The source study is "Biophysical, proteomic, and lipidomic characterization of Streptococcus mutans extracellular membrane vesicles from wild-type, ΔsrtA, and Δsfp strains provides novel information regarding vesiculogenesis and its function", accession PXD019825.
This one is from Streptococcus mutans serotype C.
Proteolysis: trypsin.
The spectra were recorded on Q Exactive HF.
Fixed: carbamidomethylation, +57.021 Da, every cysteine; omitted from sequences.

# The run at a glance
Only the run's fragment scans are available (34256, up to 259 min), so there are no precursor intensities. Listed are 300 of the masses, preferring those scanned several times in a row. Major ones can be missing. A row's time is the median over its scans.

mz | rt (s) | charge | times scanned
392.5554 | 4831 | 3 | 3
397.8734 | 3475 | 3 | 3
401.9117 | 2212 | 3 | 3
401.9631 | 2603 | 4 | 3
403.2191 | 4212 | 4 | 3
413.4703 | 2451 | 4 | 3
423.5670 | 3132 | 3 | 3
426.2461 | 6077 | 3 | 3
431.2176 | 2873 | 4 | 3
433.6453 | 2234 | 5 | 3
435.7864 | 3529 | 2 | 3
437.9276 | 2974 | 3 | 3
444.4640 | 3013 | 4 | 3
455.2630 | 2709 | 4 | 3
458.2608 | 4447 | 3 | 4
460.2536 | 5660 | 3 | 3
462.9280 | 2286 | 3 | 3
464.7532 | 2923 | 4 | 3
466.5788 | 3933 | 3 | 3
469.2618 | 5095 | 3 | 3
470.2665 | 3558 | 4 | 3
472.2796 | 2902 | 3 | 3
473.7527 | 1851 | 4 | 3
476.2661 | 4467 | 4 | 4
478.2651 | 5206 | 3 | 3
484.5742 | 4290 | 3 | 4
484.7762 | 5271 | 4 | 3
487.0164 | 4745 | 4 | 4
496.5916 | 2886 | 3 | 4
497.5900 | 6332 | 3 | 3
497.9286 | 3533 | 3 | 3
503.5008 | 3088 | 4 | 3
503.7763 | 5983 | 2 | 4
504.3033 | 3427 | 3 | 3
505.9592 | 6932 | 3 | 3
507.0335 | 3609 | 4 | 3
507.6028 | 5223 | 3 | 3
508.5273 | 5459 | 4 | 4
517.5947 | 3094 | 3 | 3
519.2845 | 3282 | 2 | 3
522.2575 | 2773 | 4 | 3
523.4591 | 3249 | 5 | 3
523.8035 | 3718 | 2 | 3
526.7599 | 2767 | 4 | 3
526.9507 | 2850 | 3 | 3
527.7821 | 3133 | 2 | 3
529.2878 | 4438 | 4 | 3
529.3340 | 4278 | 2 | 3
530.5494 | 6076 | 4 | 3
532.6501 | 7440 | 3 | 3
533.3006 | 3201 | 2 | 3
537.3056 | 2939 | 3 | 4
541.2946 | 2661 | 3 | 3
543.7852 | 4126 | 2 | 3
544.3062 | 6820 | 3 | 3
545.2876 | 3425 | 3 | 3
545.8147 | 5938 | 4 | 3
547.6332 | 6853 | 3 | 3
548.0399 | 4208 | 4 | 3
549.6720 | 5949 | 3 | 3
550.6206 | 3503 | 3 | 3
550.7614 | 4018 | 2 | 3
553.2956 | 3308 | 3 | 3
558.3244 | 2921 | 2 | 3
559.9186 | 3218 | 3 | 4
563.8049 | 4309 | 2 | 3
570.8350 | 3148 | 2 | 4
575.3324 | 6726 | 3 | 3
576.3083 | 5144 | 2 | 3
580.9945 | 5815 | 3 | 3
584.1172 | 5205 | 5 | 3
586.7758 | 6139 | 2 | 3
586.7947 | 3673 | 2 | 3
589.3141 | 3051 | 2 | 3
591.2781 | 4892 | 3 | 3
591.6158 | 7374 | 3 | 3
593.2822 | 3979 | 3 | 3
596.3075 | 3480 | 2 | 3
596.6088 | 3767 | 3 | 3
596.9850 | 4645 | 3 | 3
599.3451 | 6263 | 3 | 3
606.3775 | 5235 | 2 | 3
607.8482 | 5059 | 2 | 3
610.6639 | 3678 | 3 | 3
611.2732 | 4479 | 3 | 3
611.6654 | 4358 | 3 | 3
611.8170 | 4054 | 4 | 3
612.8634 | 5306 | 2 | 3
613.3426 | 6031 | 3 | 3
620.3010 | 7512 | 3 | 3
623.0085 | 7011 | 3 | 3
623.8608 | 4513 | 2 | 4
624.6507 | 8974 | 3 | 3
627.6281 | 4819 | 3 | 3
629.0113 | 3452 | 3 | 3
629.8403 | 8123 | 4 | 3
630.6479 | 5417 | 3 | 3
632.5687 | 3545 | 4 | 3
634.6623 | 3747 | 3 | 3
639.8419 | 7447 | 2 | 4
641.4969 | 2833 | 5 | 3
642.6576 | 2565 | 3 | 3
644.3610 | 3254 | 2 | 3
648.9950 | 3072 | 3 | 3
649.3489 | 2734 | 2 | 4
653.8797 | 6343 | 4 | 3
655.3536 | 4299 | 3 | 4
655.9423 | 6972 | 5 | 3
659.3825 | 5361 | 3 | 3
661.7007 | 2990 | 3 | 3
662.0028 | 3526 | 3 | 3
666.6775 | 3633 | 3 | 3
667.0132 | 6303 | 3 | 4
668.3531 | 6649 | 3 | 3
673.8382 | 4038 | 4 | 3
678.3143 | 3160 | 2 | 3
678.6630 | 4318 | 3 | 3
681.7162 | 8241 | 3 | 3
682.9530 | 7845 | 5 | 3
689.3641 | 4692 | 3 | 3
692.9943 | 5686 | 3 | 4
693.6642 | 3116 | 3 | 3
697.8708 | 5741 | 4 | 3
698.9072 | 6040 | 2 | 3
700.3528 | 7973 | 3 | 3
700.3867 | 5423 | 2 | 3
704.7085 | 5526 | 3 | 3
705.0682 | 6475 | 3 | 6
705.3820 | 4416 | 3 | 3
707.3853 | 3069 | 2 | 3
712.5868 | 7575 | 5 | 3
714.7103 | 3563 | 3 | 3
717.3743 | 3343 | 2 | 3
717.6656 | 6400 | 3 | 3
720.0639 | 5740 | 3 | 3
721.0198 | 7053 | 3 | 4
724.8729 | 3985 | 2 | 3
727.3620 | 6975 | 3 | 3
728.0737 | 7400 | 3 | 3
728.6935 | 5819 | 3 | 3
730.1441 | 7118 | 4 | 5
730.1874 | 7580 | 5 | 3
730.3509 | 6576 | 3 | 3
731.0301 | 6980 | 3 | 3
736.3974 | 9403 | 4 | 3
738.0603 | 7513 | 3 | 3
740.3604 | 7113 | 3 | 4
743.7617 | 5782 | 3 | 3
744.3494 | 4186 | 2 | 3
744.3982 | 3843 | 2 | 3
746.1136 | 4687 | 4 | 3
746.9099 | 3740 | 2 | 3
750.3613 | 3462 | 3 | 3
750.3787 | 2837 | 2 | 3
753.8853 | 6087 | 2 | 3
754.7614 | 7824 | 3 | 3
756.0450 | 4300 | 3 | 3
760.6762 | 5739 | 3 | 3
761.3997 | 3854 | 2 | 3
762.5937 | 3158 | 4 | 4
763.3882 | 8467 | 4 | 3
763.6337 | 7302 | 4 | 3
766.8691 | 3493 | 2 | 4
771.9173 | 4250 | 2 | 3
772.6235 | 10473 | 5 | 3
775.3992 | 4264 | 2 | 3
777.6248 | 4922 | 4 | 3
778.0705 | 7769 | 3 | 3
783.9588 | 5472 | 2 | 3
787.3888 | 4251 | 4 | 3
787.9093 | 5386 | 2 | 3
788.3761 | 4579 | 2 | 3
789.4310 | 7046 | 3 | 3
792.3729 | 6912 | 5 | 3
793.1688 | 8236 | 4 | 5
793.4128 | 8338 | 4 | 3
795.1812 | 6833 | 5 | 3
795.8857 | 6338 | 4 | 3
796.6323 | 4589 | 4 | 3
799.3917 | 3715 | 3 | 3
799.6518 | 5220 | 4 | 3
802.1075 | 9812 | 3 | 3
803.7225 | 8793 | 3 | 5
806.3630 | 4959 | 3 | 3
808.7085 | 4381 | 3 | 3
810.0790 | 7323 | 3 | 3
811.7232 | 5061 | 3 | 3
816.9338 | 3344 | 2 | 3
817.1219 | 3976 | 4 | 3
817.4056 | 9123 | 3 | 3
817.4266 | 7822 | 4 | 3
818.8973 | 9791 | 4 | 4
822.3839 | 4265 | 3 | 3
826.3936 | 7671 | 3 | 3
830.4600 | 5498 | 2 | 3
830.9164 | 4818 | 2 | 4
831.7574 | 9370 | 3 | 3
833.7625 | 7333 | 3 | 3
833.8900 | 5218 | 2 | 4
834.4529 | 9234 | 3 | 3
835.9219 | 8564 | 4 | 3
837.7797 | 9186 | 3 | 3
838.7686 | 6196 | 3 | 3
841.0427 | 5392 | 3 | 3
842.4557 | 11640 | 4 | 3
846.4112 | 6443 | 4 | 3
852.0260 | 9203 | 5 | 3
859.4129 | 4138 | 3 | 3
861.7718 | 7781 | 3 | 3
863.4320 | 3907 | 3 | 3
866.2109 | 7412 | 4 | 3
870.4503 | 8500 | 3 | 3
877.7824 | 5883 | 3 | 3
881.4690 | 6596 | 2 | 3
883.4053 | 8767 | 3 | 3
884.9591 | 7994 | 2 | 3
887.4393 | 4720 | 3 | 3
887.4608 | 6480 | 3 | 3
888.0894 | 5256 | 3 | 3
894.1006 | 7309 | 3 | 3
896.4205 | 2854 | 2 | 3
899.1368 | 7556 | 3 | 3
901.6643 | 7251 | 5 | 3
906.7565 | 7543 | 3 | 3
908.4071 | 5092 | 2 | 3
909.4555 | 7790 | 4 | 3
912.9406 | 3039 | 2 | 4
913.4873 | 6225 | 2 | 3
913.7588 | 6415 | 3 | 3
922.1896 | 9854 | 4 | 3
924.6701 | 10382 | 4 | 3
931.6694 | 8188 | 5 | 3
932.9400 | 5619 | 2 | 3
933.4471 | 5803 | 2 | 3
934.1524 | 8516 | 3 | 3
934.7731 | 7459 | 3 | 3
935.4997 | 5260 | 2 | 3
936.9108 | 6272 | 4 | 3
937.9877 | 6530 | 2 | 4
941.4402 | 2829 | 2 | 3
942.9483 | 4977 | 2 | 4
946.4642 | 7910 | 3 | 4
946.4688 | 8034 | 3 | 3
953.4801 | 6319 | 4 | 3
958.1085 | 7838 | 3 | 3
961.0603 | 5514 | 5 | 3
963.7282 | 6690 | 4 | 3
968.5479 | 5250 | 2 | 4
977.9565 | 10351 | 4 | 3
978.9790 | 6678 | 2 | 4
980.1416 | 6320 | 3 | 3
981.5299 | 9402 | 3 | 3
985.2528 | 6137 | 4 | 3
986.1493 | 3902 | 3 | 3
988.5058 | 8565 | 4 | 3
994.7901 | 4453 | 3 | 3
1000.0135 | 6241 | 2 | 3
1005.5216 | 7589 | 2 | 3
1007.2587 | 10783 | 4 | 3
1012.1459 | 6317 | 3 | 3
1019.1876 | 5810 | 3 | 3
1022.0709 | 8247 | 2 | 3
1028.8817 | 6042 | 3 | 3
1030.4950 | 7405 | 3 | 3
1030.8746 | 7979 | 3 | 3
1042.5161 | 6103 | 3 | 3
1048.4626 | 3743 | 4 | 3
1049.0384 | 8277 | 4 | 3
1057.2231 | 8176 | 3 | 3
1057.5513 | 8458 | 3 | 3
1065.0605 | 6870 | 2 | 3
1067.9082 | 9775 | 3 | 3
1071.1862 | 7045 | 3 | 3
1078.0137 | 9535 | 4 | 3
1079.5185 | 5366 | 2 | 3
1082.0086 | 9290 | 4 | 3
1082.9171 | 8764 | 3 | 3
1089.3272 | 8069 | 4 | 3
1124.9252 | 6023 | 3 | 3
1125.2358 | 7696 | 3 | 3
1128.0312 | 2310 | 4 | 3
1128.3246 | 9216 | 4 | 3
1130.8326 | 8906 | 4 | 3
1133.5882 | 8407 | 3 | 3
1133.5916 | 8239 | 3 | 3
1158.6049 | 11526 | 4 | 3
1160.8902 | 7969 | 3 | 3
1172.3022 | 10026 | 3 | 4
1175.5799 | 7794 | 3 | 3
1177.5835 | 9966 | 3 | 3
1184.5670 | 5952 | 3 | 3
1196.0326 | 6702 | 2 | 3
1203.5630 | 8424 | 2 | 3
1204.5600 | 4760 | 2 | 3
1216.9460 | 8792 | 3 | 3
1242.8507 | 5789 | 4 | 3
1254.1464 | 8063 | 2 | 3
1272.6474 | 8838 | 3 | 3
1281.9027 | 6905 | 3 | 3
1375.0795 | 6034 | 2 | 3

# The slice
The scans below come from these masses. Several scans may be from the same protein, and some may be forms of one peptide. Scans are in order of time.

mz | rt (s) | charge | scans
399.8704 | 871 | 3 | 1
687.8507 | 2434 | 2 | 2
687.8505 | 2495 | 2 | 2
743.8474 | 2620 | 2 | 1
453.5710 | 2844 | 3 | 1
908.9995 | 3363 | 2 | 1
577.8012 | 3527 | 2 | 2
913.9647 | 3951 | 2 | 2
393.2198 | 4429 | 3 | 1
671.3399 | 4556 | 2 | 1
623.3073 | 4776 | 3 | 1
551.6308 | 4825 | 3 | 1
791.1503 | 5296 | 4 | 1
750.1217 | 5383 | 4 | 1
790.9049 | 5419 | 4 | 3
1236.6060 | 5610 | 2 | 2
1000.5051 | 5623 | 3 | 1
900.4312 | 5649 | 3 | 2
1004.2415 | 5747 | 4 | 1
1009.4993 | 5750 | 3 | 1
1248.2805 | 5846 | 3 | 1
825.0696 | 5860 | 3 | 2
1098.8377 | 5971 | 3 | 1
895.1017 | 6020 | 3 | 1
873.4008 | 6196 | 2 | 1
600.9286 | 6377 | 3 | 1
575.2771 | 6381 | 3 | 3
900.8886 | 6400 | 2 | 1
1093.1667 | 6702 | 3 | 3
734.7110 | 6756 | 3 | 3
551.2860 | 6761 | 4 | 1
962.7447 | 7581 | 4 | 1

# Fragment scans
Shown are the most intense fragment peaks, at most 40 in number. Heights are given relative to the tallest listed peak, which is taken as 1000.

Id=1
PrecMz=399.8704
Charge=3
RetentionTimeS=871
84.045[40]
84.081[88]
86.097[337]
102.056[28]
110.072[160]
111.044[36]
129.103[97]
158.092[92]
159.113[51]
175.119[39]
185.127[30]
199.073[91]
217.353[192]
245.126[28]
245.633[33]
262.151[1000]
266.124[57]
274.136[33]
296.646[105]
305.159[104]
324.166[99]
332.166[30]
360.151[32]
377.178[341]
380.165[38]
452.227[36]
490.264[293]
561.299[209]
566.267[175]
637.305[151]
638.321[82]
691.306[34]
Assignments: {"175.119": "y1 +R", "262.151": "y2 +S", "377.178": "y3 +D", "490.264": "y4 +L", "245.633": "y4++", "561.299": "y5 +A", "324.166": "b3 +SVH", "452.227": "b4 +Q", "566.267": "b5 +N", "637.305": "b6 +A", "158.092": "y1-NH3", "245.126": "y2-NH3", "360.151": "y3-NH3", "159.113": "a2", "185.127": "internal-AL", "266.124": "internal-HQ", "380.165": "internal-HQN", "84.045": "imm. Q-NH3", "86.097": "imm. L/I", "110.072": "imm. H"}
Rank 1: SVHQNAALDSR
Estimated confidence: confident
Protein: Glucosyltransferase-I (gtfB, P08987) (or a close relative)

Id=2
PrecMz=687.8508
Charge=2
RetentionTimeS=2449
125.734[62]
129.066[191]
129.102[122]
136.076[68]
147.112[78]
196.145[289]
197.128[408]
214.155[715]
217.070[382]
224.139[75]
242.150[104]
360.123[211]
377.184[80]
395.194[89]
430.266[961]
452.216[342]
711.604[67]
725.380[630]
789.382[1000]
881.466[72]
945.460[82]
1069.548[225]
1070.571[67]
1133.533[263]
Assignments: {"147.112": "y1 +K", "430.266": "y4 +PSV", "789.382": "y7 +PM[+15.9949]D", "395.194": "y7++", "945.460": "y9 +GV", "1133.533": "y11 +ST", "242.150": "b2 +QI", "129.102": "y1-H2O", "725.380": "y7-CH4SO", "881.466": "y9-CH4SO", "1069.548": "y11-CH4SO", "224.139": "b2-H2O", "214.155": "a2", "197.128": "internal-VP", "360.123": "internal-PM[+15.9949]D"}
Rank 1: QISTGVPM[+15.9949]DPSVK
Estimated confidence: probable
Protein: Glucosyltransferase-I (gtfB, P08987) (or a close relative)

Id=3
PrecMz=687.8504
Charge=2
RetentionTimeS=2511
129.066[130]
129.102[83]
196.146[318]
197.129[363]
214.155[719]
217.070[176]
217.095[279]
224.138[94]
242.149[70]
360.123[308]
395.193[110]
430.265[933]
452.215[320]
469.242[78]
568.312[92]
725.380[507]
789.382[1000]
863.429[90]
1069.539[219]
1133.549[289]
The same precursor as scan 2. Shared peaks include scan 2's b2, y4, y7, y7++ and y11.
Assignments: {"430.265": "y4", "789.382": "y7 +PM[+15.9949]D", "395.193": "y7++", "1133.549": "y11", "242.149": "b2 +QI", "129.102": "y1-H2O", "725.380": "y7-CH4SO", "224.138": "b2-H2O", "469.242": "b5-H2O", "568.312": "b6-H2O", "214.155": "a2", "197.129": "internal-VP", "360.123": "internal-PM[+15.9949]D"}
Rank 1: QISTGVPM[+15.9949]DPSVK
Estimated confidence: probable
Protein: Glucosyltransferase-I (gtfB, P08987) (or a close relative)

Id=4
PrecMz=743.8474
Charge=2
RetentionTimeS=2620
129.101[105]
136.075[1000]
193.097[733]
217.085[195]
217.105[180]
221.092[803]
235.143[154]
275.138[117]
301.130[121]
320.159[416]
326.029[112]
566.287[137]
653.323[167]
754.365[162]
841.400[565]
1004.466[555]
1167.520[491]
Assignments: {"566.287": "y5", "653.323": "y6 +S", "754.365": "y7 +T", "841.400": "y8 +S", "1004.466": "y9 +Y", "1167.520": "y10 +Y", "221.092": "b2 +GY", "320.159": "b3 +V", "129.101": "y1-H2O", "193.097": "a2", "136.075": "imm. Y"}
Rank 1: GYVYYSTSGYQAK
Estimated confidence: confident
Protein: Glucosyltransferase-I (gtfB, P08987)

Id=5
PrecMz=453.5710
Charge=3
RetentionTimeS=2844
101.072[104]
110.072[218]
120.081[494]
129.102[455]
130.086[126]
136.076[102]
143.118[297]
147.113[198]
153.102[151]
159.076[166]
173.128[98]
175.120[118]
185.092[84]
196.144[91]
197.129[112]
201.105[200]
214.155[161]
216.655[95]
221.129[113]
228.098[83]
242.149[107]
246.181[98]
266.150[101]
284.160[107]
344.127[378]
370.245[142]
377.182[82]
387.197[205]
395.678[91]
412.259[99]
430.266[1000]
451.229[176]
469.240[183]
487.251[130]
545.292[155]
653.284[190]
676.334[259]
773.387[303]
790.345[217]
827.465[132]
Relative to scan 3, this peptide measures about 16.00 Da lighter. Shared peaks include scan 3's b2 and y4. Shifted by that mass, divided by the ion's charge: scan 3's y7 to 773.387, y7++ to 387.197.
Assignments: {"147.113": "y1 +K", "246.181": "y2 +V", "430.266": "y4 +PS", "545.292": "y5 +D", "676.334": "y6 +M", "773.387": "y7 +P", "387.197": "y7++", "242.149": "b2 +QI", "487.251": "b5 +STG", "129.102": "y1-H2O", "130.086": "y1-NH3", "412.259": "y4-H2O", "469.240": "b5-H2O", "101.072": "a1", "214.155": "a2", "159.076": "internal-TG", "185.092": "internal-PS", "197.129": "internal-VP", "266.150": "internal-PSV-H2O", "284.160": "internal-PSV", "344.127": "internal-PMD"}
Rank 1: QISTGVPMDPSVK
Estimated confidence: confident
Protein: Glucosyltransferase-I (gtfB, P08987) (or a close relative)

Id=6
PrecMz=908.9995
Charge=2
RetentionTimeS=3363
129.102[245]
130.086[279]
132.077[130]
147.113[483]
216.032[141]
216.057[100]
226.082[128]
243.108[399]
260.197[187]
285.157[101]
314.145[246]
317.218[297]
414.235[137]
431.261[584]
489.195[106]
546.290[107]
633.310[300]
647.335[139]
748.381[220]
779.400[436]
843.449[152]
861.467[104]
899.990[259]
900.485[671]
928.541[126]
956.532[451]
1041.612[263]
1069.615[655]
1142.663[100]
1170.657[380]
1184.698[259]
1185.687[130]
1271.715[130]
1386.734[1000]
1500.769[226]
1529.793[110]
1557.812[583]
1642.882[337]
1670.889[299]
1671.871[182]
Assignments: {"147.113": "y1 +K", "260.197": "y2 +I", "317.218": "y3 +G", "431.261": "y4 +N", "546.290": "y5 +D", "647.335": "y6 +T", "748.381": "y7 +T", "861.467": "y8 +L", "1184.698": "y11 +PLL", "243.108": "b2 +NQ", "314.145": "b3 +A", "633.310": "b5 +YR", "843.449": "b7 +PL", "956.532": "b8 +L", "1069.615": "b9 +L", "1170.657": "b10 +T", "1271.715": "b11 +T", "1386.734": "b12 +D", "1500.769": "b13 +N", "1557.812": "b14 +G", "779.400": "b14++", "1670.889": "b15 +I", "129.102": "y1-H2O", "130.086": "y1-NH3", "414.235": "y4-NH3", "226.082": "b2-NH3", "928.541": "a8", "1142.663": "a10", "1642.882": "a15", "899.990": "parent-H2O++", "900.485": "parent-NH3++", "285.157": "internal-NGI"}
Rank 1: NQAYRPLLLTTDNGIK
Estimated confidence: confident
Protein: Glucosyltransferase-I (gtfB, P08987) (or a close relative)

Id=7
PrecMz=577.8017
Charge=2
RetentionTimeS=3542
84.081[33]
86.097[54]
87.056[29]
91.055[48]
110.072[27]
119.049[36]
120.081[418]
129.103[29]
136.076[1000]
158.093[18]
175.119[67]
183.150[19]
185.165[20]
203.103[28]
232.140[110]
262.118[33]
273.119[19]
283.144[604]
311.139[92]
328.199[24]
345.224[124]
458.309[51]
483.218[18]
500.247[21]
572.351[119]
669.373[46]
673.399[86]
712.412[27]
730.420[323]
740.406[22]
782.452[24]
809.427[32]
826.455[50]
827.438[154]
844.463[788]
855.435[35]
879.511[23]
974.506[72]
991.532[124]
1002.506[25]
Assignments: {"175.119": "y1 +R", "232.140": "y2 +G", "345.224": "y3 +L", "458.309": "y4 +I", "572.351": "y5 +N", "673.399": "y6 +T", "730.420": "y7 +G", "844.463": "y8 +N", "991.532": "y9 +F", "311.139": "b2 +YF", "158.093": "y1-NH3", "328.199": "y3-NH3", "712.412": "y7-H2O", "826.455": "y8-H2O", "827.438": "y8-NH3", "974.506": "y9-NH3", "283.144": "a2", "262.118": "internal-FN", "273.119": "internal-NGT", "86.097": "imm. L/I", "87.056": "imm. N", "120.081": "imm. F", "136.076": "imm. Y"}
Rank 1: YFNGTNILGR
Estimated confidence: confident
Protein: Glucosyltransferase-I (gtfB, P08987) (or a close relative)

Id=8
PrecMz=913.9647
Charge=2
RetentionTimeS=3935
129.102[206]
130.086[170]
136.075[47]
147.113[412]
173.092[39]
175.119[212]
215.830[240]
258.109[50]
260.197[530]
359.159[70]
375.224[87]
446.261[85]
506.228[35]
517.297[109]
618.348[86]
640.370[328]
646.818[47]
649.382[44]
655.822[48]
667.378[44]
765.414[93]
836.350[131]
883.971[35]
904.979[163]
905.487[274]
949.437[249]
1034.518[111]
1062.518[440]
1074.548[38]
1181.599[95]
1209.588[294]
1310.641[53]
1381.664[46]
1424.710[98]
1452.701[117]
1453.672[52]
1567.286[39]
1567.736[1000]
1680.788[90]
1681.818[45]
Assignments: {"147.113": "y1 +K", "260.197": "y2 +I", "375.224": "y3 +D", "446.261": "y4 +A", "517.297": "y5 +A", "618.348": "y6 +T", "765.414": "y7 +F", "667.378": "y12++", "836.350": "b7", "949.437": "b8 +L", "1062.518": "b9 +I", "1209.588": "b10 +F", "1310.641": "b11 +T", "655.822": "b11++", "1381.664": "b12 +A", "1452.701": "b13 +A", "1567.736": "b14 +D", "129.102": "y1-H2O", "130.086": "y1-NH3", "646.818": "b11-H2O++", "1181.599": "a10", "1424.710": "a13", "173.092": "internal-TA", "258.109": "internal-AAD", "359.159": "internal-TAAD", "136.075": "imm. Y"}
Rank 1: YTNDRGELIFTAADIK
Estimated confidence: confident
Protein: Glucosyltransferase-I (gtfB, P08987) (or a close relative)

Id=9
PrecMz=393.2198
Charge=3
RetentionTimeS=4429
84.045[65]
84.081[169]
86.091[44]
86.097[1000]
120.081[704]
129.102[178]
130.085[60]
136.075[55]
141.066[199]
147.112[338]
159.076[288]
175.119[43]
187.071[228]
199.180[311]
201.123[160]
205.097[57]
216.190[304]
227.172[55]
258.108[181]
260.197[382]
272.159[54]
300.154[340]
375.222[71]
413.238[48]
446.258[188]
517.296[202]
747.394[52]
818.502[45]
Against scan 8, this peptide measures about 649.28 Da lighter. Shared peaks include scan 8's y1, y2, y3, y4 and y5. Moved by the same mass: scan 8's b7 to 187.071 (b2 here), b8 to 300.154 (b3 here), b9 to 413.238 (b4 here).
Assignments: {"147.112": "y1 +K", "260.197": "y2 +I", "375.222": "y3 +D", "446.258": "y4 +A", "517.296": "y5 +A", "187.071": "b2 +GE", "300.154": "b3 +L", "413.238": "b4 +I", "129.102": "y1-H2O", "130.085": "y1-NH3", "747.394": "y7-H2O", "159.076": "a2", "272.159": "a3", "199.180": "internal-LI-CO", "227.172": "internal-LI", "258.108": "internal-AAD", "84.045": "imm. E-H2O", "84.081": "imm. K-NH3", "86.097": "imm. L/I", "120.081": "imm. F"}
Rank 1: GELIFTAADIK
Estimated confidence: confident
Protein: Glucosyltransferase-I (gtfB, P08987) (or a close relative)

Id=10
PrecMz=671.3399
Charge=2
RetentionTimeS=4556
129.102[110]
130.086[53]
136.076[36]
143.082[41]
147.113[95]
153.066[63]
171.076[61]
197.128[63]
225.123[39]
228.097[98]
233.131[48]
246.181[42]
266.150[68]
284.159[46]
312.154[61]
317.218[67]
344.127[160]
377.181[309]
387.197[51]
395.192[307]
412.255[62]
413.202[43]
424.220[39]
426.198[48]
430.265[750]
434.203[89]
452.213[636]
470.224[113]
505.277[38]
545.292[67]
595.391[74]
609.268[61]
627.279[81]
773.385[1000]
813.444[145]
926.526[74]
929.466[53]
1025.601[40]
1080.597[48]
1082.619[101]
Relative to scan 5, the neutral mass is about 17.03 Da lighter. Shared peaks include scan 5's y1, y2, y4, y5, y7 and y7++. Shifted by that mass: that scan's b2 to 225.123, b5 to 470.224.
Assignments: {"147.113": "y1 +K", "246.181": "y2 +V", "430.265": "y4 +PS", "545.292": "y5 +D", "773.385": "y7 +PM", "387.197": "y7++", "929.466": "y9 +GV", "225.123": "b2 +[-17.0265]-QI", "312.154": "b3 +S", "413.202": "b4 +T", "470.224": "b5 +G", "129.102": "y1-H2O", "130.086": "y1-NH3", "412.255": "y4-H2O", "395.192": "b4-H2O", "452.213": "b5-H2O", "197.128": "a2", "284.159": "a3", "344.127": "internal-PMD", "627.279": "internal-PMDPSV"}
Rank 1: [-17.0265]-QISTGVPMDPSVK
Estimated confidence: confident
Protein: Glucosyltransferase-I (gtfB, P08987) (or a close relative)

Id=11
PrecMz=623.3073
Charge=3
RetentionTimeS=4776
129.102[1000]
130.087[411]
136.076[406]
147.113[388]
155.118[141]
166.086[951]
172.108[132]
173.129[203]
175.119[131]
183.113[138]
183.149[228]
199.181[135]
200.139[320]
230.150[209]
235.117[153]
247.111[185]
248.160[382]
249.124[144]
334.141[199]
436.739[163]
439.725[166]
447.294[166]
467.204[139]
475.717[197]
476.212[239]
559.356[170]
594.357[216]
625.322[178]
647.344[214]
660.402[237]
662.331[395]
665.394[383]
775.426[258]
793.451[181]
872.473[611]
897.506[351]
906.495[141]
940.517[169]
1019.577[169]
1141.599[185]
Assignments: {"147.113": "y1 +K", "447.294": "y4 +ATK", "594.357": "y5 +F", "665.394": "y6 +A", "793.451": "y7 +Q", "940.517": "y8 +F", "1141.599": "y10 +SN", "247.111": "b2 +VM[+15.9949]", "129.102": "y1-H2O", "130.087": "y1-NH3", "183.113": "b2-CH4SO", "334.141": "internal-FEG"}
Rank 1: VM[+15.9949]FEGFSNFQAFATKK
Estimated confidence: confident
Protein: Glucosyltransferase-I (gtfB, P08987) (or a close relative)

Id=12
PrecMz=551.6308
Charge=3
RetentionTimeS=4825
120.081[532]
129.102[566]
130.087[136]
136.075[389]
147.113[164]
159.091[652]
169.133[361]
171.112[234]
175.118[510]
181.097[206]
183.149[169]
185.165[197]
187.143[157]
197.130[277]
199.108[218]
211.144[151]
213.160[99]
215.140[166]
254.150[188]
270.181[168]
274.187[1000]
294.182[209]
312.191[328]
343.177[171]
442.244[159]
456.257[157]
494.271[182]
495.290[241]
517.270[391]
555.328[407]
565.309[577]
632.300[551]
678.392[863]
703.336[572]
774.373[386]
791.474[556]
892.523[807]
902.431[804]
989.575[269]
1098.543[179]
Assignments: {"175.118": "y1 +R", "274.187": "y2 +V", "517.270": "y4 +QD", "632.300": "y5 +D", "703.336": "y6 +A", "774.373": "y7 +A", "902.431": "y9 +GA", "1098.543": "y11 +PV", "171.112": "b2 +LG", "270.181": "b3 +V", "456.257": "b4 +W", "555.328": "b5 +V", "169.133": "internal-VP-CO", "197.130": "internal-VP", "254.150": "internal-PVG", "343.177": "internal-GVW", "442.244": "internal-GVWV", "159.091": "imm. W"}
Rank 1: LGVWVPVGAAADQDVR
Estimated confidence: confident
Protein: Glucosyltransferase-I (gtfB, P08987) (or a close relative)

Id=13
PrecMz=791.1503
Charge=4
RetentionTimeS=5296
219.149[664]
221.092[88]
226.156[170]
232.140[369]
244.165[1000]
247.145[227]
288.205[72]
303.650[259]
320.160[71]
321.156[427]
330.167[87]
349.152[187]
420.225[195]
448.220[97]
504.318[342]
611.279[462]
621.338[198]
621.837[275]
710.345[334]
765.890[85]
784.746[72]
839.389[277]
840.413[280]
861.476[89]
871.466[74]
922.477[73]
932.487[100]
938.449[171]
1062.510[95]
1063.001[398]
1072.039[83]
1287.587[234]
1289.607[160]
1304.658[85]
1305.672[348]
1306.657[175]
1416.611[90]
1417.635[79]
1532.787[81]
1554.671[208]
Assignments: {"244.165": "y2 +PK", "504.318": "y4 +FL", "861.476": "y7 +EIN[+0.9840]", "1305.672": "y11", "1532.787": "y13 +NI", "349.152": "b4", "448.220": "b5 +V", "932.487": "b9", "226.156": "y2-H2O", "321.156": "a4", "420.225": "a5", "320.160": "internal-GYV"}
Rank 1: GAGYVLKDQATNTYFNISDNKEIN[+0.9840]FLPK
Estimated confidence: probable
Protein: Glucosyltransferase-I (gtfB, P08987)

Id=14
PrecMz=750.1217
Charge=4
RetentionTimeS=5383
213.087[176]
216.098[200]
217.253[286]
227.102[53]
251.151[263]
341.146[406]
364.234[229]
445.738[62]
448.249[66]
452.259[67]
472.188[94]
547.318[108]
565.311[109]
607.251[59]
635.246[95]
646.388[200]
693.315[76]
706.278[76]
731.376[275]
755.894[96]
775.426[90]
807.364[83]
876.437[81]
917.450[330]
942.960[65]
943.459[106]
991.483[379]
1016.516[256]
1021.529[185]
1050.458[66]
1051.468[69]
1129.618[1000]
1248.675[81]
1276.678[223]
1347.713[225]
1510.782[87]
Assignments: {"448.249": "y4", "547.318": "y5 +V", "646.388": "y6 +V", "775.426": "y7 +E", "452.259": "y8++ +K", "1129.618": "y10 +PE", "565.311": "y10++", "1276.678": "y11 +F", "1347.713": "y12 +A", "1510.782": "y13 +Y", "755.894": "y13++", "942.960": "y16++ +DQM", "991.483": "y17++ +P", "731.376": "b7", "917.450": "b8 +W", "1016.516": "b9 +V", "876.437": "y15-H2O++", "213.087": "internal-PD", "227.102": "internal-PE", "341.146": "internal-PDQ", "635.246": "internal-PDQMY", "706.278": "internal-PDQMYA", "943.459": "y16++ M+1"}
Rank 1: GIKVM[+15.9949]ADWVPDQMYAFPEKEVVTATR
Estimated confidence: probable
Protein: Glucosyltransferase-I (gtfB, P08987)

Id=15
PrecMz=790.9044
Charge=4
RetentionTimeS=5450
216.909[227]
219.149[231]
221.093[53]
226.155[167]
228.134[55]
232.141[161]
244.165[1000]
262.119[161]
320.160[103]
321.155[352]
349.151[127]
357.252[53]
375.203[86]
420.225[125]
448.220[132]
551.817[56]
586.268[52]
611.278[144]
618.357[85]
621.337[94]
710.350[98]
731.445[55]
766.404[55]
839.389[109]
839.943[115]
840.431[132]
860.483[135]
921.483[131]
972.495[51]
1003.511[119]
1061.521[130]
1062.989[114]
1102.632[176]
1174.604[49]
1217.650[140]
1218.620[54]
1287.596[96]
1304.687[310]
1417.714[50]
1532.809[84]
Compared with scan 13, this peptide measures about 0.98 Da lighter. Shared peaks include that scan's b4, b5 and y2. Shifted by that mass: that scan's y7 to 860.483, y11 to 1304.687.
Assignments: {"244.165": "y2 +PK", "357.252": "y3 +L", "618.357": "y5 +NF", "731.445": "y6 +I", "860.483": "y7 +E", "1102.632": "y9 +NK", "551.817": "y9++", "1217.650": "y10 +D", "1304.687": "y11 +S", "766.404": "y13++ +NI", "839.943": "y14++ +F", "921.483": "y15++ +Y", "349.151": "b4", "448.220": "b5 +V", "1003.511": "b10", "1218.620": "b12 +TN", "972.495": "b18++", "226.155": "y2-H2O", "321.155": "a4", "420.225": "a5", "221.093": "internal-GY", "228.134": "internal-NI", "262.119": "internal-FN", "320.160": "internal-GYV", "375.203": "internal-FNI"}
Rank 1: GAGYVLKDQATNTYFNISDNKEINFLPK
Estimated confidence: confident
Protein: Glucosyltransferase-I (gtfB, P08987)

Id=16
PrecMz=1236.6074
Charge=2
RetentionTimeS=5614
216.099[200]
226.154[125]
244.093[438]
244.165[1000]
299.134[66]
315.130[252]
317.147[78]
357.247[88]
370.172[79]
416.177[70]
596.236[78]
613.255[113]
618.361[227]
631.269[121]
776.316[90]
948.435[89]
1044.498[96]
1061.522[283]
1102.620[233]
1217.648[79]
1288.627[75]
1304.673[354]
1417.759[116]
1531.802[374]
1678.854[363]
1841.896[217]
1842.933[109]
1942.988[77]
Compared with scan 15, the neutral mass is about 688.39 Da lighter. The peaks in common include scan 15's y2, y3, y5, y9, y10 and y11. Moved by the same mass: scan 15's b10 to 315.130 (b3 here).
Assignments: {"244.165": "y2 +PK", "357.247": "y3 +L", "618.361": "y5 +NF", "1102.620": "y9", "1217.648": "y10 +D", "1304.673": "y11 +S", "1417.759": "y12 +I", "1531.802": "y13 +N", "1678.854": "y14 +F", "1942.988": "y16 +TY", "244.093": "b2 +DQ", "315.130": "b3 +A", "416.177": "b4 +T", "631.269": "b6 +NT", "226.154": "y2-H2O", "613.255": "b6-H2O", "776.316": "b7-H2O", "216.099": "a2", "299.134": "internal-TNT-H2O", "317.147": "internal-TNT"}
Rank 1: DQATNTYFNISDNKEINFLPK
Estimated confidence: confident
Protein: Glucosyltransferase-I (gtfB, P08987)

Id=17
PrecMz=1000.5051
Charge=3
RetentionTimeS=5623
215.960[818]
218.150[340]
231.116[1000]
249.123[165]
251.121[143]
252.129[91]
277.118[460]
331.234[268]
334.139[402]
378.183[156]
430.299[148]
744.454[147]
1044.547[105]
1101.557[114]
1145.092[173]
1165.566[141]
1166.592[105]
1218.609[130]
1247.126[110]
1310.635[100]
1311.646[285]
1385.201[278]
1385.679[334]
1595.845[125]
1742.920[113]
Assignments: {"218.150": "y2 +AK", "331.234": "y3 +I", "430.299": "y4 +V", "744.454": "y7 +TNV", "1044.547": "y18++", "1101.557": "y19++ +N", "1145.092": "y20++ +S", "1218.609": "y21++ +F", "1247.126": "y22++ +G", "1311.646": "y23++ +E", "1385.201": "y24++ +F", "231.116": "b2 +VM", "378.183": "b3 +F", "249.123": "internal-FE-CO", "277.118": "internal-FE", "334.139": "internal-FEG"}
Rank 1: VMFEGFSNFQ[+0.9840]AFATKKEEYTNVVIAK
Estimated confidence: unlikely
Close rivals: VMFEGFSNFQAFATKKEEYTN[+0.9840]VVIAK (unlikely); VMFEGFSN[+0.9840]FQAFATKKEEYTNVVIAK (unlikely)
The doubt is over which residue is modified.
Protein: Glucosyltransferase-I (gtfB, P08987) (or a close relative), if the peptide is right

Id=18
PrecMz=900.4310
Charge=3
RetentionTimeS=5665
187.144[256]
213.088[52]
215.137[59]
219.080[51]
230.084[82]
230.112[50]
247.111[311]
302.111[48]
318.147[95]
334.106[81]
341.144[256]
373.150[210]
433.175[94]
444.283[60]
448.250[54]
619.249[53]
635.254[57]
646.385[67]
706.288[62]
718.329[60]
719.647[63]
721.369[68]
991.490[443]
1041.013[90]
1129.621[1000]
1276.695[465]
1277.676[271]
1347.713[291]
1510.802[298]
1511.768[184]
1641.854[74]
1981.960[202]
Against scan 14, the neutral mass is about 298.19 Da lighter. Recurring here: that scan's y4, y6, y10, y11, y12, y13 and y17++. Shifted by that mass: that scan's b8 to 619.249 (b5 here), b9 to 718.329 (b6 here).
Assignments: {"448.250": "y4", "646.385": "y6 +VV", "1129.621": "y10", "1276.695": "y11 +F", "1347.713": "y12 +A", "1510.802": "y13 +Y", "1641.854": "y14 +M", "1981.960": "y17 +PDQ", "991.490": "y17++", "1041.013": "y18++ +V", "247.111": "b2 +VM[+15.9949]", "318.147": "b3 +A", "433.175": "b4 +D", "619.249": "b5 +W", "718.329": "b6 +V", "213.088": "internal-PD", "219.080": "internal-M[+15.9949]A", "302.111": "internal-DW", "334.106": "internal-M[+15.9949]AD", "341.144": "internal-PDQ", "373.150": "internal-ADW", "635.254": "internal-PDQMY", "706.288": "internal-PDQMYA"}
Rank 1: VM[+15.9949]ADWVPDQMYAFPEKEVVTATR
Estimated confidence: confident
Protein: Glucosyltransferase-I (gtfB, P08987)

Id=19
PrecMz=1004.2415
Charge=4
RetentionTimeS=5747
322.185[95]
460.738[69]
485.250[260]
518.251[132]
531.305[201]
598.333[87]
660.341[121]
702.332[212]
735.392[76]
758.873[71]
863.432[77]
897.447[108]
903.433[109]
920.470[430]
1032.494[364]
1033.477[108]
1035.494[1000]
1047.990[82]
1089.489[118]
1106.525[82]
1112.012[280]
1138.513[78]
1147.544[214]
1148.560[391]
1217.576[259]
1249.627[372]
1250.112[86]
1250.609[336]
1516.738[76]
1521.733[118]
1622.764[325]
Assignments: {"322.185": "y2 +FR", "485.250": "y3 +Y", "598.333": "y4 +L", "735.392": "y5 +H", "863.432": "y6 +Q", "920.470": "y7 +G", "460.738": "y7++", "1035.494": "y8 +N[+0.9840]", "518.251": "y8++", "1148.560": "y9 +I", "1249.627": "y10 +T", "1521.733": "y13 +GSQ", "1622.764": "y14 +T", "531.305": "b4", "660.341": "b5 +E", "903.433": "b7 +NE", "1089.489": "b9 +EG", "1217.576": "b10 +K", "702.332": "b11++ +W", "1516.738": "b12 +L", "758.873": "b12++", "1138.513": "b20-NH3++"}
Rank 1: NRFIENEEGKWLYLGEDGAAVTGSQTIN[+0.9840]GQHLYFR
Estimated confidence: confident
Protein: Glucosyltransferase-I (gtfB, P08987)

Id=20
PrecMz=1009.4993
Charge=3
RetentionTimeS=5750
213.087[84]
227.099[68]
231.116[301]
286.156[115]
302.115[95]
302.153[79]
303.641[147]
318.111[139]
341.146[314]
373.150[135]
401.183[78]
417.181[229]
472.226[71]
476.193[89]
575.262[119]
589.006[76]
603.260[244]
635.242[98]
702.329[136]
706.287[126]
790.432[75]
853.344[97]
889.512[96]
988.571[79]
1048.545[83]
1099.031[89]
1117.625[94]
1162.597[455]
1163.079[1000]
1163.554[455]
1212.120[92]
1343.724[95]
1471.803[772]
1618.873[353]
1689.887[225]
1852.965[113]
Assignments: {"790.432": "y7", "889.512": "y8 +V", "988.571": "y9 +V", "1117.625": "y10 +E", "1471.803": "y13 +PEK", "1618.873": "y14 +F", "1689.887": "y15 +A", "1852.965": "y16 +Y", "1162.597": "y20++", "1212.120": "y21++ +V", "231.116": "b2 +VM", "302.153": "b3 +A", "417.181": "b4 +D", "603.260": "b5 +W", "702.329": "b6 +V", "575.262": "a5", "213.087": "internal-PD", "286.156": "internal-WV", "302.115": "internal-DW", "318.111": "internal-MAD", "341.146": "internal-PDQ", "373.150": "internal-ADW", "401.183": "internal-DWV", "706.287": "internal-PDQMYA"}
Rank 1: VMADWVPDQMYAFPEKEVVTATRVDK at M+1
Estimated confidence: confident
Protein: Glucosyltransferase-I (gtfB, P08987)

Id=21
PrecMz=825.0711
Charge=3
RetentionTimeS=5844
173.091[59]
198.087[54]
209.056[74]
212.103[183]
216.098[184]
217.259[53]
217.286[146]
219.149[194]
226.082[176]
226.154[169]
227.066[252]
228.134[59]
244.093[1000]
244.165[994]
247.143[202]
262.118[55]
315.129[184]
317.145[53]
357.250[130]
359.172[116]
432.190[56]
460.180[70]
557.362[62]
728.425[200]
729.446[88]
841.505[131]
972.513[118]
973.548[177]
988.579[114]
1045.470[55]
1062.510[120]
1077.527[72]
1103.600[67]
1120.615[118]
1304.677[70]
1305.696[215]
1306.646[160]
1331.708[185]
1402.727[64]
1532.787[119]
Assignments: {"244.165": "y2 +PK", "357.250": "y3 +L", "988.579": "y8", "1304.677": "y11 +SDN", "1532.787": "y13 +N[+0.9840]I", "244.093": "b2 +DQ", "315.129": "b3 +A", "226.154": "y2-H2O", "226.082": "b2-H2O", "227.066": "b2-NH3", "216.098": "a2", "173.091": "internal-AT", "228.134": "internal-IN", "262.118": "internal-NF", "317.145": "internal-TNT"}
Rank 1: DQATNTYFN[+0.9840]ISDNKEINFLPK
Estimated confidence: unlikely
Close rivals: DQATNTYFNISDNKEINFLPK at M+1 (unlikely); DQATNTYFNISDN[+0.9840]KEINFLPK (unlikely); DQATN[+0.9840]TYFNISDNKEINFLPK (unlikely)
Protein: Glucosyltransferase-I (gtfB, P08987)

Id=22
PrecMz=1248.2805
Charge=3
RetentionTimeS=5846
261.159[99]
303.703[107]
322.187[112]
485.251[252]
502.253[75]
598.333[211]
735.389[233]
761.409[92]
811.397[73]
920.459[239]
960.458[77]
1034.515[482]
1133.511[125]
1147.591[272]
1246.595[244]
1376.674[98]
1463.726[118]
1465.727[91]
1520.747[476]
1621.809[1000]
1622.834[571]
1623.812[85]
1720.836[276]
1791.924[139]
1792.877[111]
Against scan 19, this peptide measures about 271.12 Da lighter. Recurring here: scan 19's y2, y3, y4, y5 and y7.
Assignments: {"322.187": "y2 +FR", "485.251": "y3 +Y", "598.333": "y4 +L", "735.389": "y5 +H", "920.459": "y7 +GQ", "1034.515": "y8 +N", "1147.591": "y9 +I", "1376.674": "y11 +QT", "1463.726": "y12 +S", "1520.747": "y13 +G", "1621.809": "y14 +T", "811.397": "y14++", "1720.836": "y15 +V", "1791.924": "y16 +A", "261.159": "b2 +FI", "1133.511": "b9", "1246.595": "b10 +L"}
Rank 1: FIENEEGKWLYLGEDGAAVTGSQTINGQHLYFR
Estimated confidence: probable
Protein: Glucosyltransferase-I (gtfB, P08987)

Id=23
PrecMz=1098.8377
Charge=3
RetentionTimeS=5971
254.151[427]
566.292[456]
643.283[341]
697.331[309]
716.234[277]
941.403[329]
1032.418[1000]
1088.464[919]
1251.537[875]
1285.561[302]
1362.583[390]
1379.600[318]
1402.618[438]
Assignments: {"566.292": "y5", "697.331": "y6 +M", "941.403": "y8 +DE", "1088.464": "y9 +F", "1251.537": "y10 +Y", "1379.600": "y11 +Q", "1032.418": "b9", "1402.618": "b13", "1362.583": "y11-NH3", "1285.561": "b12-H2O", "643.283": "b12-H2O++"}
Rank 1: HFNNGEM[+15.9949]SVGLTVIDGQVQYFDEMGYQAK at M+1
Estimated confidence: probable
Protein: Glucosyltransferase-I (gtfB, P08987)

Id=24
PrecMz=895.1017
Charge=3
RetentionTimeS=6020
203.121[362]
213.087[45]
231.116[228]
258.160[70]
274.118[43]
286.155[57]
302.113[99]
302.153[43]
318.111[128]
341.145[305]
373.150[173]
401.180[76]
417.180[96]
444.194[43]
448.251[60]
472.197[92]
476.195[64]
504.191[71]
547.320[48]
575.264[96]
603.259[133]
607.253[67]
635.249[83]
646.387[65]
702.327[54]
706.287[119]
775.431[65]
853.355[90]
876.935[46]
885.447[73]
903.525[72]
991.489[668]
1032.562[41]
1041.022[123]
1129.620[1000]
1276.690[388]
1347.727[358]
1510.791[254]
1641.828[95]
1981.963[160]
Compared with scan 18, this peptide measures about 15.99 Da lighter. Recurring here: scan 18's y10, y11, y12, y13, y14, y17, y17++ and y18++. Moved by the same mass: scan 18's b2 to 231.116, b3 to 302.153, b4 to 417.180, b5 to 603.259, b6 to 702.327.
Assignments: {"448.251": "y4", "547.320": "y5 +V", "646.387": "y6 +V", "775.431": "y7 +E", "903.525": "y8 +K", "1032.562": "y9 +E", "1129.620": "y10 +P", "1276.690": "y11 +F", "1347.727": "y12 +A", "1510.791": "y13 +Y", "1641.828": "y14 +M", "885.447": "y15++ +Q", "1981.963": "y17 +PD", "991.489": "y17++", "1041.022": "y18++ +V", "231.116": "b2 +VM", "302.153": "b3 +A", "417.180": "b4 +D", "603.259": "b5 +W", "702.327": "b6 +V", "876.935": "y15-NH3++", "203.121": "a2", "575.264": "a5", "213.087": "internal-PD", "258.160": "internal-WV-CO", "274.118": "internal-DW-CO", "286.155": "internal-WV", "302.113": "internal-DW", "318.111": "internal-MAD", "341.145": "internal-PDQ", "373.150": "internal-ADW", "401.180": "internal-DWV", "504.191": "internal-MADW", "635.249": "internal-PDQMY", "706.287": "internal-PDQMYA"}
Rank 1: VMADWVPDQMYAFPEKEVVTATR
Estimated confidence: confident
Protein: Glucosyltransferase-I (gtfB, P08987)

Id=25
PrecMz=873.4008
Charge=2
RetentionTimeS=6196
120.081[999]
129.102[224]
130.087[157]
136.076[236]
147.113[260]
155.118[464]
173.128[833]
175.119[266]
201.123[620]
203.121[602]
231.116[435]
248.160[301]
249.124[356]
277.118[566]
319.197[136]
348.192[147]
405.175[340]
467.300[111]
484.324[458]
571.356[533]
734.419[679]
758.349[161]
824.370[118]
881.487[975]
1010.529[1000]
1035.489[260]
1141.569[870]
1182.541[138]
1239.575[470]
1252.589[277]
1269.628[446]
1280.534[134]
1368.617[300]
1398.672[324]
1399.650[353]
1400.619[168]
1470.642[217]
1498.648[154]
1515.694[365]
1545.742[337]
Assignments: no assignments
Rank 1: unassigned

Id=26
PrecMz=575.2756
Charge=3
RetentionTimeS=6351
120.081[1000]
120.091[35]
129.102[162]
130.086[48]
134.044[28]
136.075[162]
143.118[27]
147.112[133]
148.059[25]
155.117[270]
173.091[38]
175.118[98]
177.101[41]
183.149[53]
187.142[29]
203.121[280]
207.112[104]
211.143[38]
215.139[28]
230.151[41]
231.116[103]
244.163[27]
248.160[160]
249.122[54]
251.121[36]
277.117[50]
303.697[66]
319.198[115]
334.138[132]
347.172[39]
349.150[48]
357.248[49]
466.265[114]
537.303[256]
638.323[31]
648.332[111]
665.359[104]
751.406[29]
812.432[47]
Assignments: {"147.112": "y1 +K", "248.160": "y2 +T", "319.198": "y3 +A", "466.265": "y4 +F", "537.303": "y5 +A", "665.359": "y6 +Q", "812.432": "y7 +F", "231.116": "b2 +VM", "129.102": "y1-H2O", "130.086": "y1-NH3", "230.151": "y2-H2O", "648.332": "y6-NH3", "203.121": "a2", "173.091": "internal-AT", "249.122": "internal-FE-CO", "277.117": "internal-FE", "334.138": "internal-FEG", "347.172": "internal-FQA", "349.150": "internal-FSN", "120.081": "imm. F"}
Rank 1: VMFEGFSNFQAFATK
Estimated confidence: confident
Protein: Glucosyltransferase-I (gtfB, P08987) (or a close relative)

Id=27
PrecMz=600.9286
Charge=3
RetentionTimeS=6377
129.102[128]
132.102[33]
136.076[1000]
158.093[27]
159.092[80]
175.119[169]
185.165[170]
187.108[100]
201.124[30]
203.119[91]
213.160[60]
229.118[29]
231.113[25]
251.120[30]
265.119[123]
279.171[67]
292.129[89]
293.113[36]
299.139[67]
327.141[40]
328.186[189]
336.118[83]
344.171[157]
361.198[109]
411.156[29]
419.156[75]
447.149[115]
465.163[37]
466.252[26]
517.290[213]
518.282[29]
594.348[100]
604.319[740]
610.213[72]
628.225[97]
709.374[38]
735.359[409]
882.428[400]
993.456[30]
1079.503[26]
Assignments: {"175.119": "y1 +R", "361.198": "y2 +W", "517.290": "y4 +GV", "604.319": "y5 +S", "735.359": "y6 +M", "882.428": "y7 +F", "293.113": "b2 +YE", "465.163": "b4 +N[+0.9840]G", "628.225": "b5 +Y", "158.093": "y1-NH3", "344.171": "y2-NH3", "993.456": "y8-NH3", "447.149": "b4-H2O", "610.213": "b5-H2O", "265.119": "a2", "292.129": "internal-YQ", "336.118": "internal-N[+0.9840]GY", "136.076": "imm. Y", "159.092": "imm. W"}
Rank 1: YEN[+0.9840]GYYQFMSGVWR
Estimated confidence: confident
Protein: Glucosyltransferase-I (gtfB, P08987)

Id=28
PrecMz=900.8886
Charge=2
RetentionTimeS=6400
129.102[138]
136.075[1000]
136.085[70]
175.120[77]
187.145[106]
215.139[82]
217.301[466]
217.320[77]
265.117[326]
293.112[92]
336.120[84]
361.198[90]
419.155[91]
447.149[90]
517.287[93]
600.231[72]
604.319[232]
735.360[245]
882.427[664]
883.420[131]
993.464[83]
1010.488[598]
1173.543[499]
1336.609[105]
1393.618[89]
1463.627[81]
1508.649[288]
The same neutral mass as scan 27, in a different charge state and at about the same time. The peaks in common include scan 27's b2, y1, y2, y4, y5, y6 and y7.
Assignments: {"175.120": "y1 +R", "361.198": "y2 +W", "517.287": "y4 +GV", "604.319": "y5 +S", "735.360": "y6 +M", "882.427": "y7 +F", "1010.488": "y8 +Q", "1173.543": "y9 +Y", "1336.609": "y10 +Y", "1508.649": "y12 +N[+0.9840]G", "293.112": "b2 +YE", "993.464": "y8-NH3", "447.149": "b4-H2O", "265.117": "a2", "336.120": "internal-N[+0.9840]GY", "136.075": "imm. Y"}
Rank 1: YEN[+0.9840]GYYQFMSGVWR
Estimated confidence: probable
Protein: Glucosyltransferase-I (gtfB, P08987)

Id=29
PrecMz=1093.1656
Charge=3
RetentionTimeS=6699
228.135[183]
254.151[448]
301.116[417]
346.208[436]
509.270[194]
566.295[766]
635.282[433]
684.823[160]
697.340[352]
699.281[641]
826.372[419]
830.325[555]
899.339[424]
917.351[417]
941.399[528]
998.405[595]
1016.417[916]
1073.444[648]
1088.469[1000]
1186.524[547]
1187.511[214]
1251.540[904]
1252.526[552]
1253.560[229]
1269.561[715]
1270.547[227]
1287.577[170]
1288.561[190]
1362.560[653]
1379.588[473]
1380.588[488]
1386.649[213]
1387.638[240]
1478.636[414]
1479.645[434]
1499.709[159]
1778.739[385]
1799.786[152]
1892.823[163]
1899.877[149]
Assignments: {"346.208": "y3 +QAK", "509.270": "y4 +Y", "566.295": "y5 +G", "697.340": "y6 +M", "826.372": "y7 +E", "941.399": "y8 +D", "1088.469": "y9 +F", "1251.540": "y10 +Y", "1379.588": "y11 +Q", "1478.636": "y12 +V", "1778.739": "y15 +DGQ", "699.281": "b6", "830.325": "b7 +M", "917.351": "b8 +S", "1016.417": "b9 +V", "1073.444": "b10 +G", "1186.524": "b11 +L", "1287.577": "b12 +T", "1386.649": "b13 +V", "1499.709": "b14 +I", "1362.560": "y11-NH3", "899.339": "b8-H2O", "998.405": "b9-H2O", "1269.561": "b12-H2O", "1270.547": "b12-NH3", "635.282": "b12-H2O++", "684.823": "b13-H2O++", "228.135": "internal-QV", "1380.588": "y11 M+1", "1479.645": "y12 M+1"}
Rank 1: HFNNGEMSVGLTVIDGQVQYFDEMGYQAK
Estimated confidence: confident
Protein: Glucosyltransferase-I (gtfB, P08987)

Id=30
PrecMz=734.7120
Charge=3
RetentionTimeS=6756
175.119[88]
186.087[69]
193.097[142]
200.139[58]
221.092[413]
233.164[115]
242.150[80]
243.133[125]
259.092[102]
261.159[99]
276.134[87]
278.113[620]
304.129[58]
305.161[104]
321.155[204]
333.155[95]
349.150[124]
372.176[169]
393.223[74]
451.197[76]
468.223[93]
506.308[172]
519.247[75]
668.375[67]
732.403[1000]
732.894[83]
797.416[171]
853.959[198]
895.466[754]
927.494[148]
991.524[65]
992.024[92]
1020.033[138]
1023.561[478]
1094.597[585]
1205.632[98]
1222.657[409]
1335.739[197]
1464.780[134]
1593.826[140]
Assignments: {"175.119": "y1 +R", "393.223": "y3 +FA", "506.308": "y4 +L", "732.403": "y6 +PE", "895.466": "y7 +Y", "1023.561": "y8 +K", "1094.597": "y9 +A", "1222.657": "y10 +Q", "1335.739": "y11 +L", "668.375": "y11++", "1464.780": "y12 +E", "732.894": "y12++", "1593.826": "y13 +E", "797.416": "y13++", "853.959": "y14++ +L", "927.494": "y15++ +F", "991.524": "y17++ +GA", "1020.033": "y18++ +G", "221.092": "b2 +YG", "278.113": "b3 +G", "349.150": "b4 +A", "1205.632": "y10-NH3", "193.097": "a2", "321.155": "a4", "186.087": "internal-GGA", "200.139": "internal-AK", "233.164": "internal-FL-CO", "242.150": "internal-LQ", "243.133": "internal-LE", "259.092": "internal-EE", "261.159": "internal-FL", "276.134": "internal-GAF", "333.155": "internal-GGAF", "372.176": "internal-LEE", "519.247": "internal-FLEE", "992.024": "y17++ M+1"}
Rank 1: YGGAFLEELQAKYPELFAR
Estimated confidence: confident
Protein: Glucosyltransferase-I (gtfB, P08987) (or a close relative)

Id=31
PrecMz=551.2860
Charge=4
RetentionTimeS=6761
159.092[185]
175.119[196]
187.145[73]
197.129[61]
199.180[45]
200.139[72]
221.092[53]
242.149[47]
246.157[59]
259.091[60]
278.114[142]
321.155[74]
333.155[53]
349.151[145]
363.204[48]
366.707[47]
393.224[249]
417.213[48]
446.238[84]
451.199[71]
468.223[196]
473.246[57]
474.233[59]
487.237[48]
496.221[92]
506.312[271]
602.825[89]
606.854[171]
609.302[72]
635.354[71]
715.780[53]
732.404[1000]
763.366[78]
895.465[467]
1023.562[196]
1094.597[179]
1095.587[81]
Same neutral mass as scan 30, in a different charge state and at about the same time. Shared peaks include scan 30's b4, y1, y3, y4, y6, y7, y8 and y9.
Assignments: {"175.119": "y1 +R", "246.157": "y2 +A", "393.224": "y3 +F", "506.312": "y4 +L", "635.354": "y5 +E", "732.404": "y6 +P", "366.707": "y6++", "895.465": "y7 +Y", "1023.562": "y8 +K", "1094.597": "y9 +A", "221.092": "b2 +YG", "278.114": "b3 +G", "349.151": "b4 +A", "496.221": "b5 +F", "609.302": "b6 +L", "602.825": "y10-H2O++", "321.155": "a4", "468.223": "a5", "200.139": "internal-AK", "242.149": "internal-LQ", "259.091": "internal-EE", "333.155": "internal-GGAF", "363.204": "internal-AKY"}
Rank 1: YGGAFLEELQAKYPELFAR
Estimated confidence: confident
Protein: Glucosyltransferase-I (gtfB, P08987) (or a close relative)

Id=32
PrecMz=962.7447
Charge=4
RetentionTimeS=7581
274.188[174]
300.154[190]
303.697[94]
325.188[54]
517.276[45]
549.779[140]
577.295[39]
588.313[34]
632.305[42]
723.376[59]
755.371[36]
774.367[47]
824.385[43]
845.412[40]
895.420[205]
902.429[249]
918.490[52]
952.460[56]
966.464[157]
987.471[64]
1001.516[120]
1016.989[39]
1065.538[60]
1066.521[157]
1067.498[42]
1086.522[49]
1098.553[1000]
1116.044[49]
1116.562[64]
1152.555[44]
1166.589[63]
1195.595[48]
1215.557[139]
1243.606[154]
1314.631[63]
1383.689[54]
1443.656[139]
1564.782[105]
Against scan 12, the neutral mass is about 2195.08 Da heavier. The peaks in common include that scan's y2, y4, y5, y7, y9 and y11.
Assignments: {"274.188": "y2 +VR", "517.276": "y4 +QD", "632.305": "y5 +D", "774.367": "y7 +AA", "845.412": "y8 +A", "902.429": "y9 +G", "1001.516": "y10 +V", "1098.553": "y11 +P", "549.779": "y11++", "1383.689": "y13 +WV", "300.154": "b3 +GEL", "1564.782": "b15", "325.188": "internal-PQV"}
Rank 1: GELIFTAADIKGYANPQVSGYLGVWVPVGAAADQDVR
Estimated confidence: probable
Protein: Glucosyltransferase-I (gtfB, P08987) (or a close relative)

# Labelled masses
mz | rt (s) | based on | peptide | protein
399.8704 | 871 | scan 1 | SVHQNAALDSR | gtfB (or a close relative)
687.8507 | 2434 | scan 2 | QISTGVPM[+15.9949]DPSVK | gtfB (or a close relative)
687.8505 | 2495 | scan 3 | QISTGVPM[+15.9949]DPSVK | gtfB (or a close relative)
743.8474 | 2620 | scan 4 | GYVYYSTSGYQAK | gtfB
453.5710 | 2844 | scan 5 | QISTGVPMDPSVK | gtfB (or a close relative)
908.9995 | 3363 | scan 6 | NQAYRPLLLTTDNGIK | gtfB (or a close relative)
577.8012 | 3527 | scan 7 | YFNGTNILGR | gtfB (or a close relative)
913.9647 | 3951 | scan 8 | YTNDRGELIFTAADIK | gtfB (or a close relative)
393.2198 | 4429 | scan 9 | GELIFTAADIK | gtfB (or a close relative)
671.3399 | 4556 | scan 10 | [-17.0265]-QISTGVPMDPSVK | gtfB (or a close relative)
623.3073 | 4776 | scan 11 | VM[+15.9949]FEGFSNFQAFATKK | gtfB (or a close relative)
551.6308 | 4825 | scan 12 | LGVWVPVGAAADQDVR | gtfB (or a close relative)
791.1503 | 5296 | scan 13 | GAGYVLKDQATNTYFNISDNKEIN[+0.9840]FLPK | gtfB
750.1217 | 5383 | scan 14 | GIKVM[+15.9949]ADWVPDQMYAFPEKEVVTATR | gtfB
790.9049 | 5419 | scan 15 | GAGYVLKDQATNTYFNISDNKEINFLPK | gtfB
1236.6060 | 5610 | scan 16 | DQATNTYFNISDNKEINFLPK | gtfB
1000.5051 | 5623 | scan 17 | VMFEGFSNFQ[+0.9840]AFATKKEEYTNVVIAK (only a guess) | gtfB (or a close relative), if the peptide is right
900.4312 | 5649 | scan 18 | VM[+15.9949]ADWVPDQMYAFPEKEVVTATR | gtfB
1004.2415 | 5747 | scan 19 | NRFIENEEGKWLYLGEDGAAVTGSQTIN[+0.9840]GQHLYFR | gtfB
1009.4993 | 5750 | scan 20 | VMADWVPDQMYAFPEKEVVTATRVDK at M+1 | gtfB
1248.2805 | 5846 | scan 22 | FIENEEGKWLYLGEDGAAVTGSQTINGQHLYFR | gtfB
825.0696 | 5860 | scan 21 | DQATNTYFN[+0.9840]ISDNKEINFLPK (modification uncertain) | gtfB
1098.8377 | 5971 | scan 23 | HFNNGEM[+15.9949]SVGLTVIDGQVQYFDEMGYQAK at M+1 | gtfB
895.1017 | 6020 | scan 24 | VMADWVPDQMYAFPEKEVVTATR | gtfB
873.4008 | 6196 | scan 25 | not assigned | -
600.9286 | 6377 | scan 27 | YEN[+0.9840]GYYQFMSGVWR | gtfB
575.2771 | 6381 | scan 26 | VMFEGFSNFQAFATK | gtfB (or a close relative)
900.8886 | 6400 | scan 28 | YEN[+0.9840]GYYQFMSGVWR | gtfB
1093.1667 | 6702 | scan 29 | HFNNGEMSVGLTVIDGQVQYFDEMGYQAK | gtfB
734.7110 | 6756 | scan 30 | YGGAFLEELQAKYPELFAR | gtfB (or a close relative)
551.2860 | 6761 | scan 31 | YGGAFLEELQAKYPELFAR | gtfB (or a close relative)
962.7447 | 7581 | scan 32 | GELIFTAADIKGYANPQVSGYLGVWVPVGAAADQDVR | gtfB (or a close relative)

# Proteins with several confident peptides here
- Scans 1, 2, 3, 4, 5, 6, 7, 8, 9, 10, 11, 12, 13, 14, 15, 16, 18, 19, 20, 21, 22, 23, 24, 26, 27, 28, 29, 30, 31 and 32: 21 peptides of Glucosyltransferase-I (gtfB, P08987). These scans cover residues 735-750, 764-805, 818-844, 923-951, 981-999, 1001-1013, 1021-1058, 1075-1087, 1149-1191 and 1215-1249 of its 1476 residues. 11 of the peptides could also come from a close relative. Scan 17 may belong here too.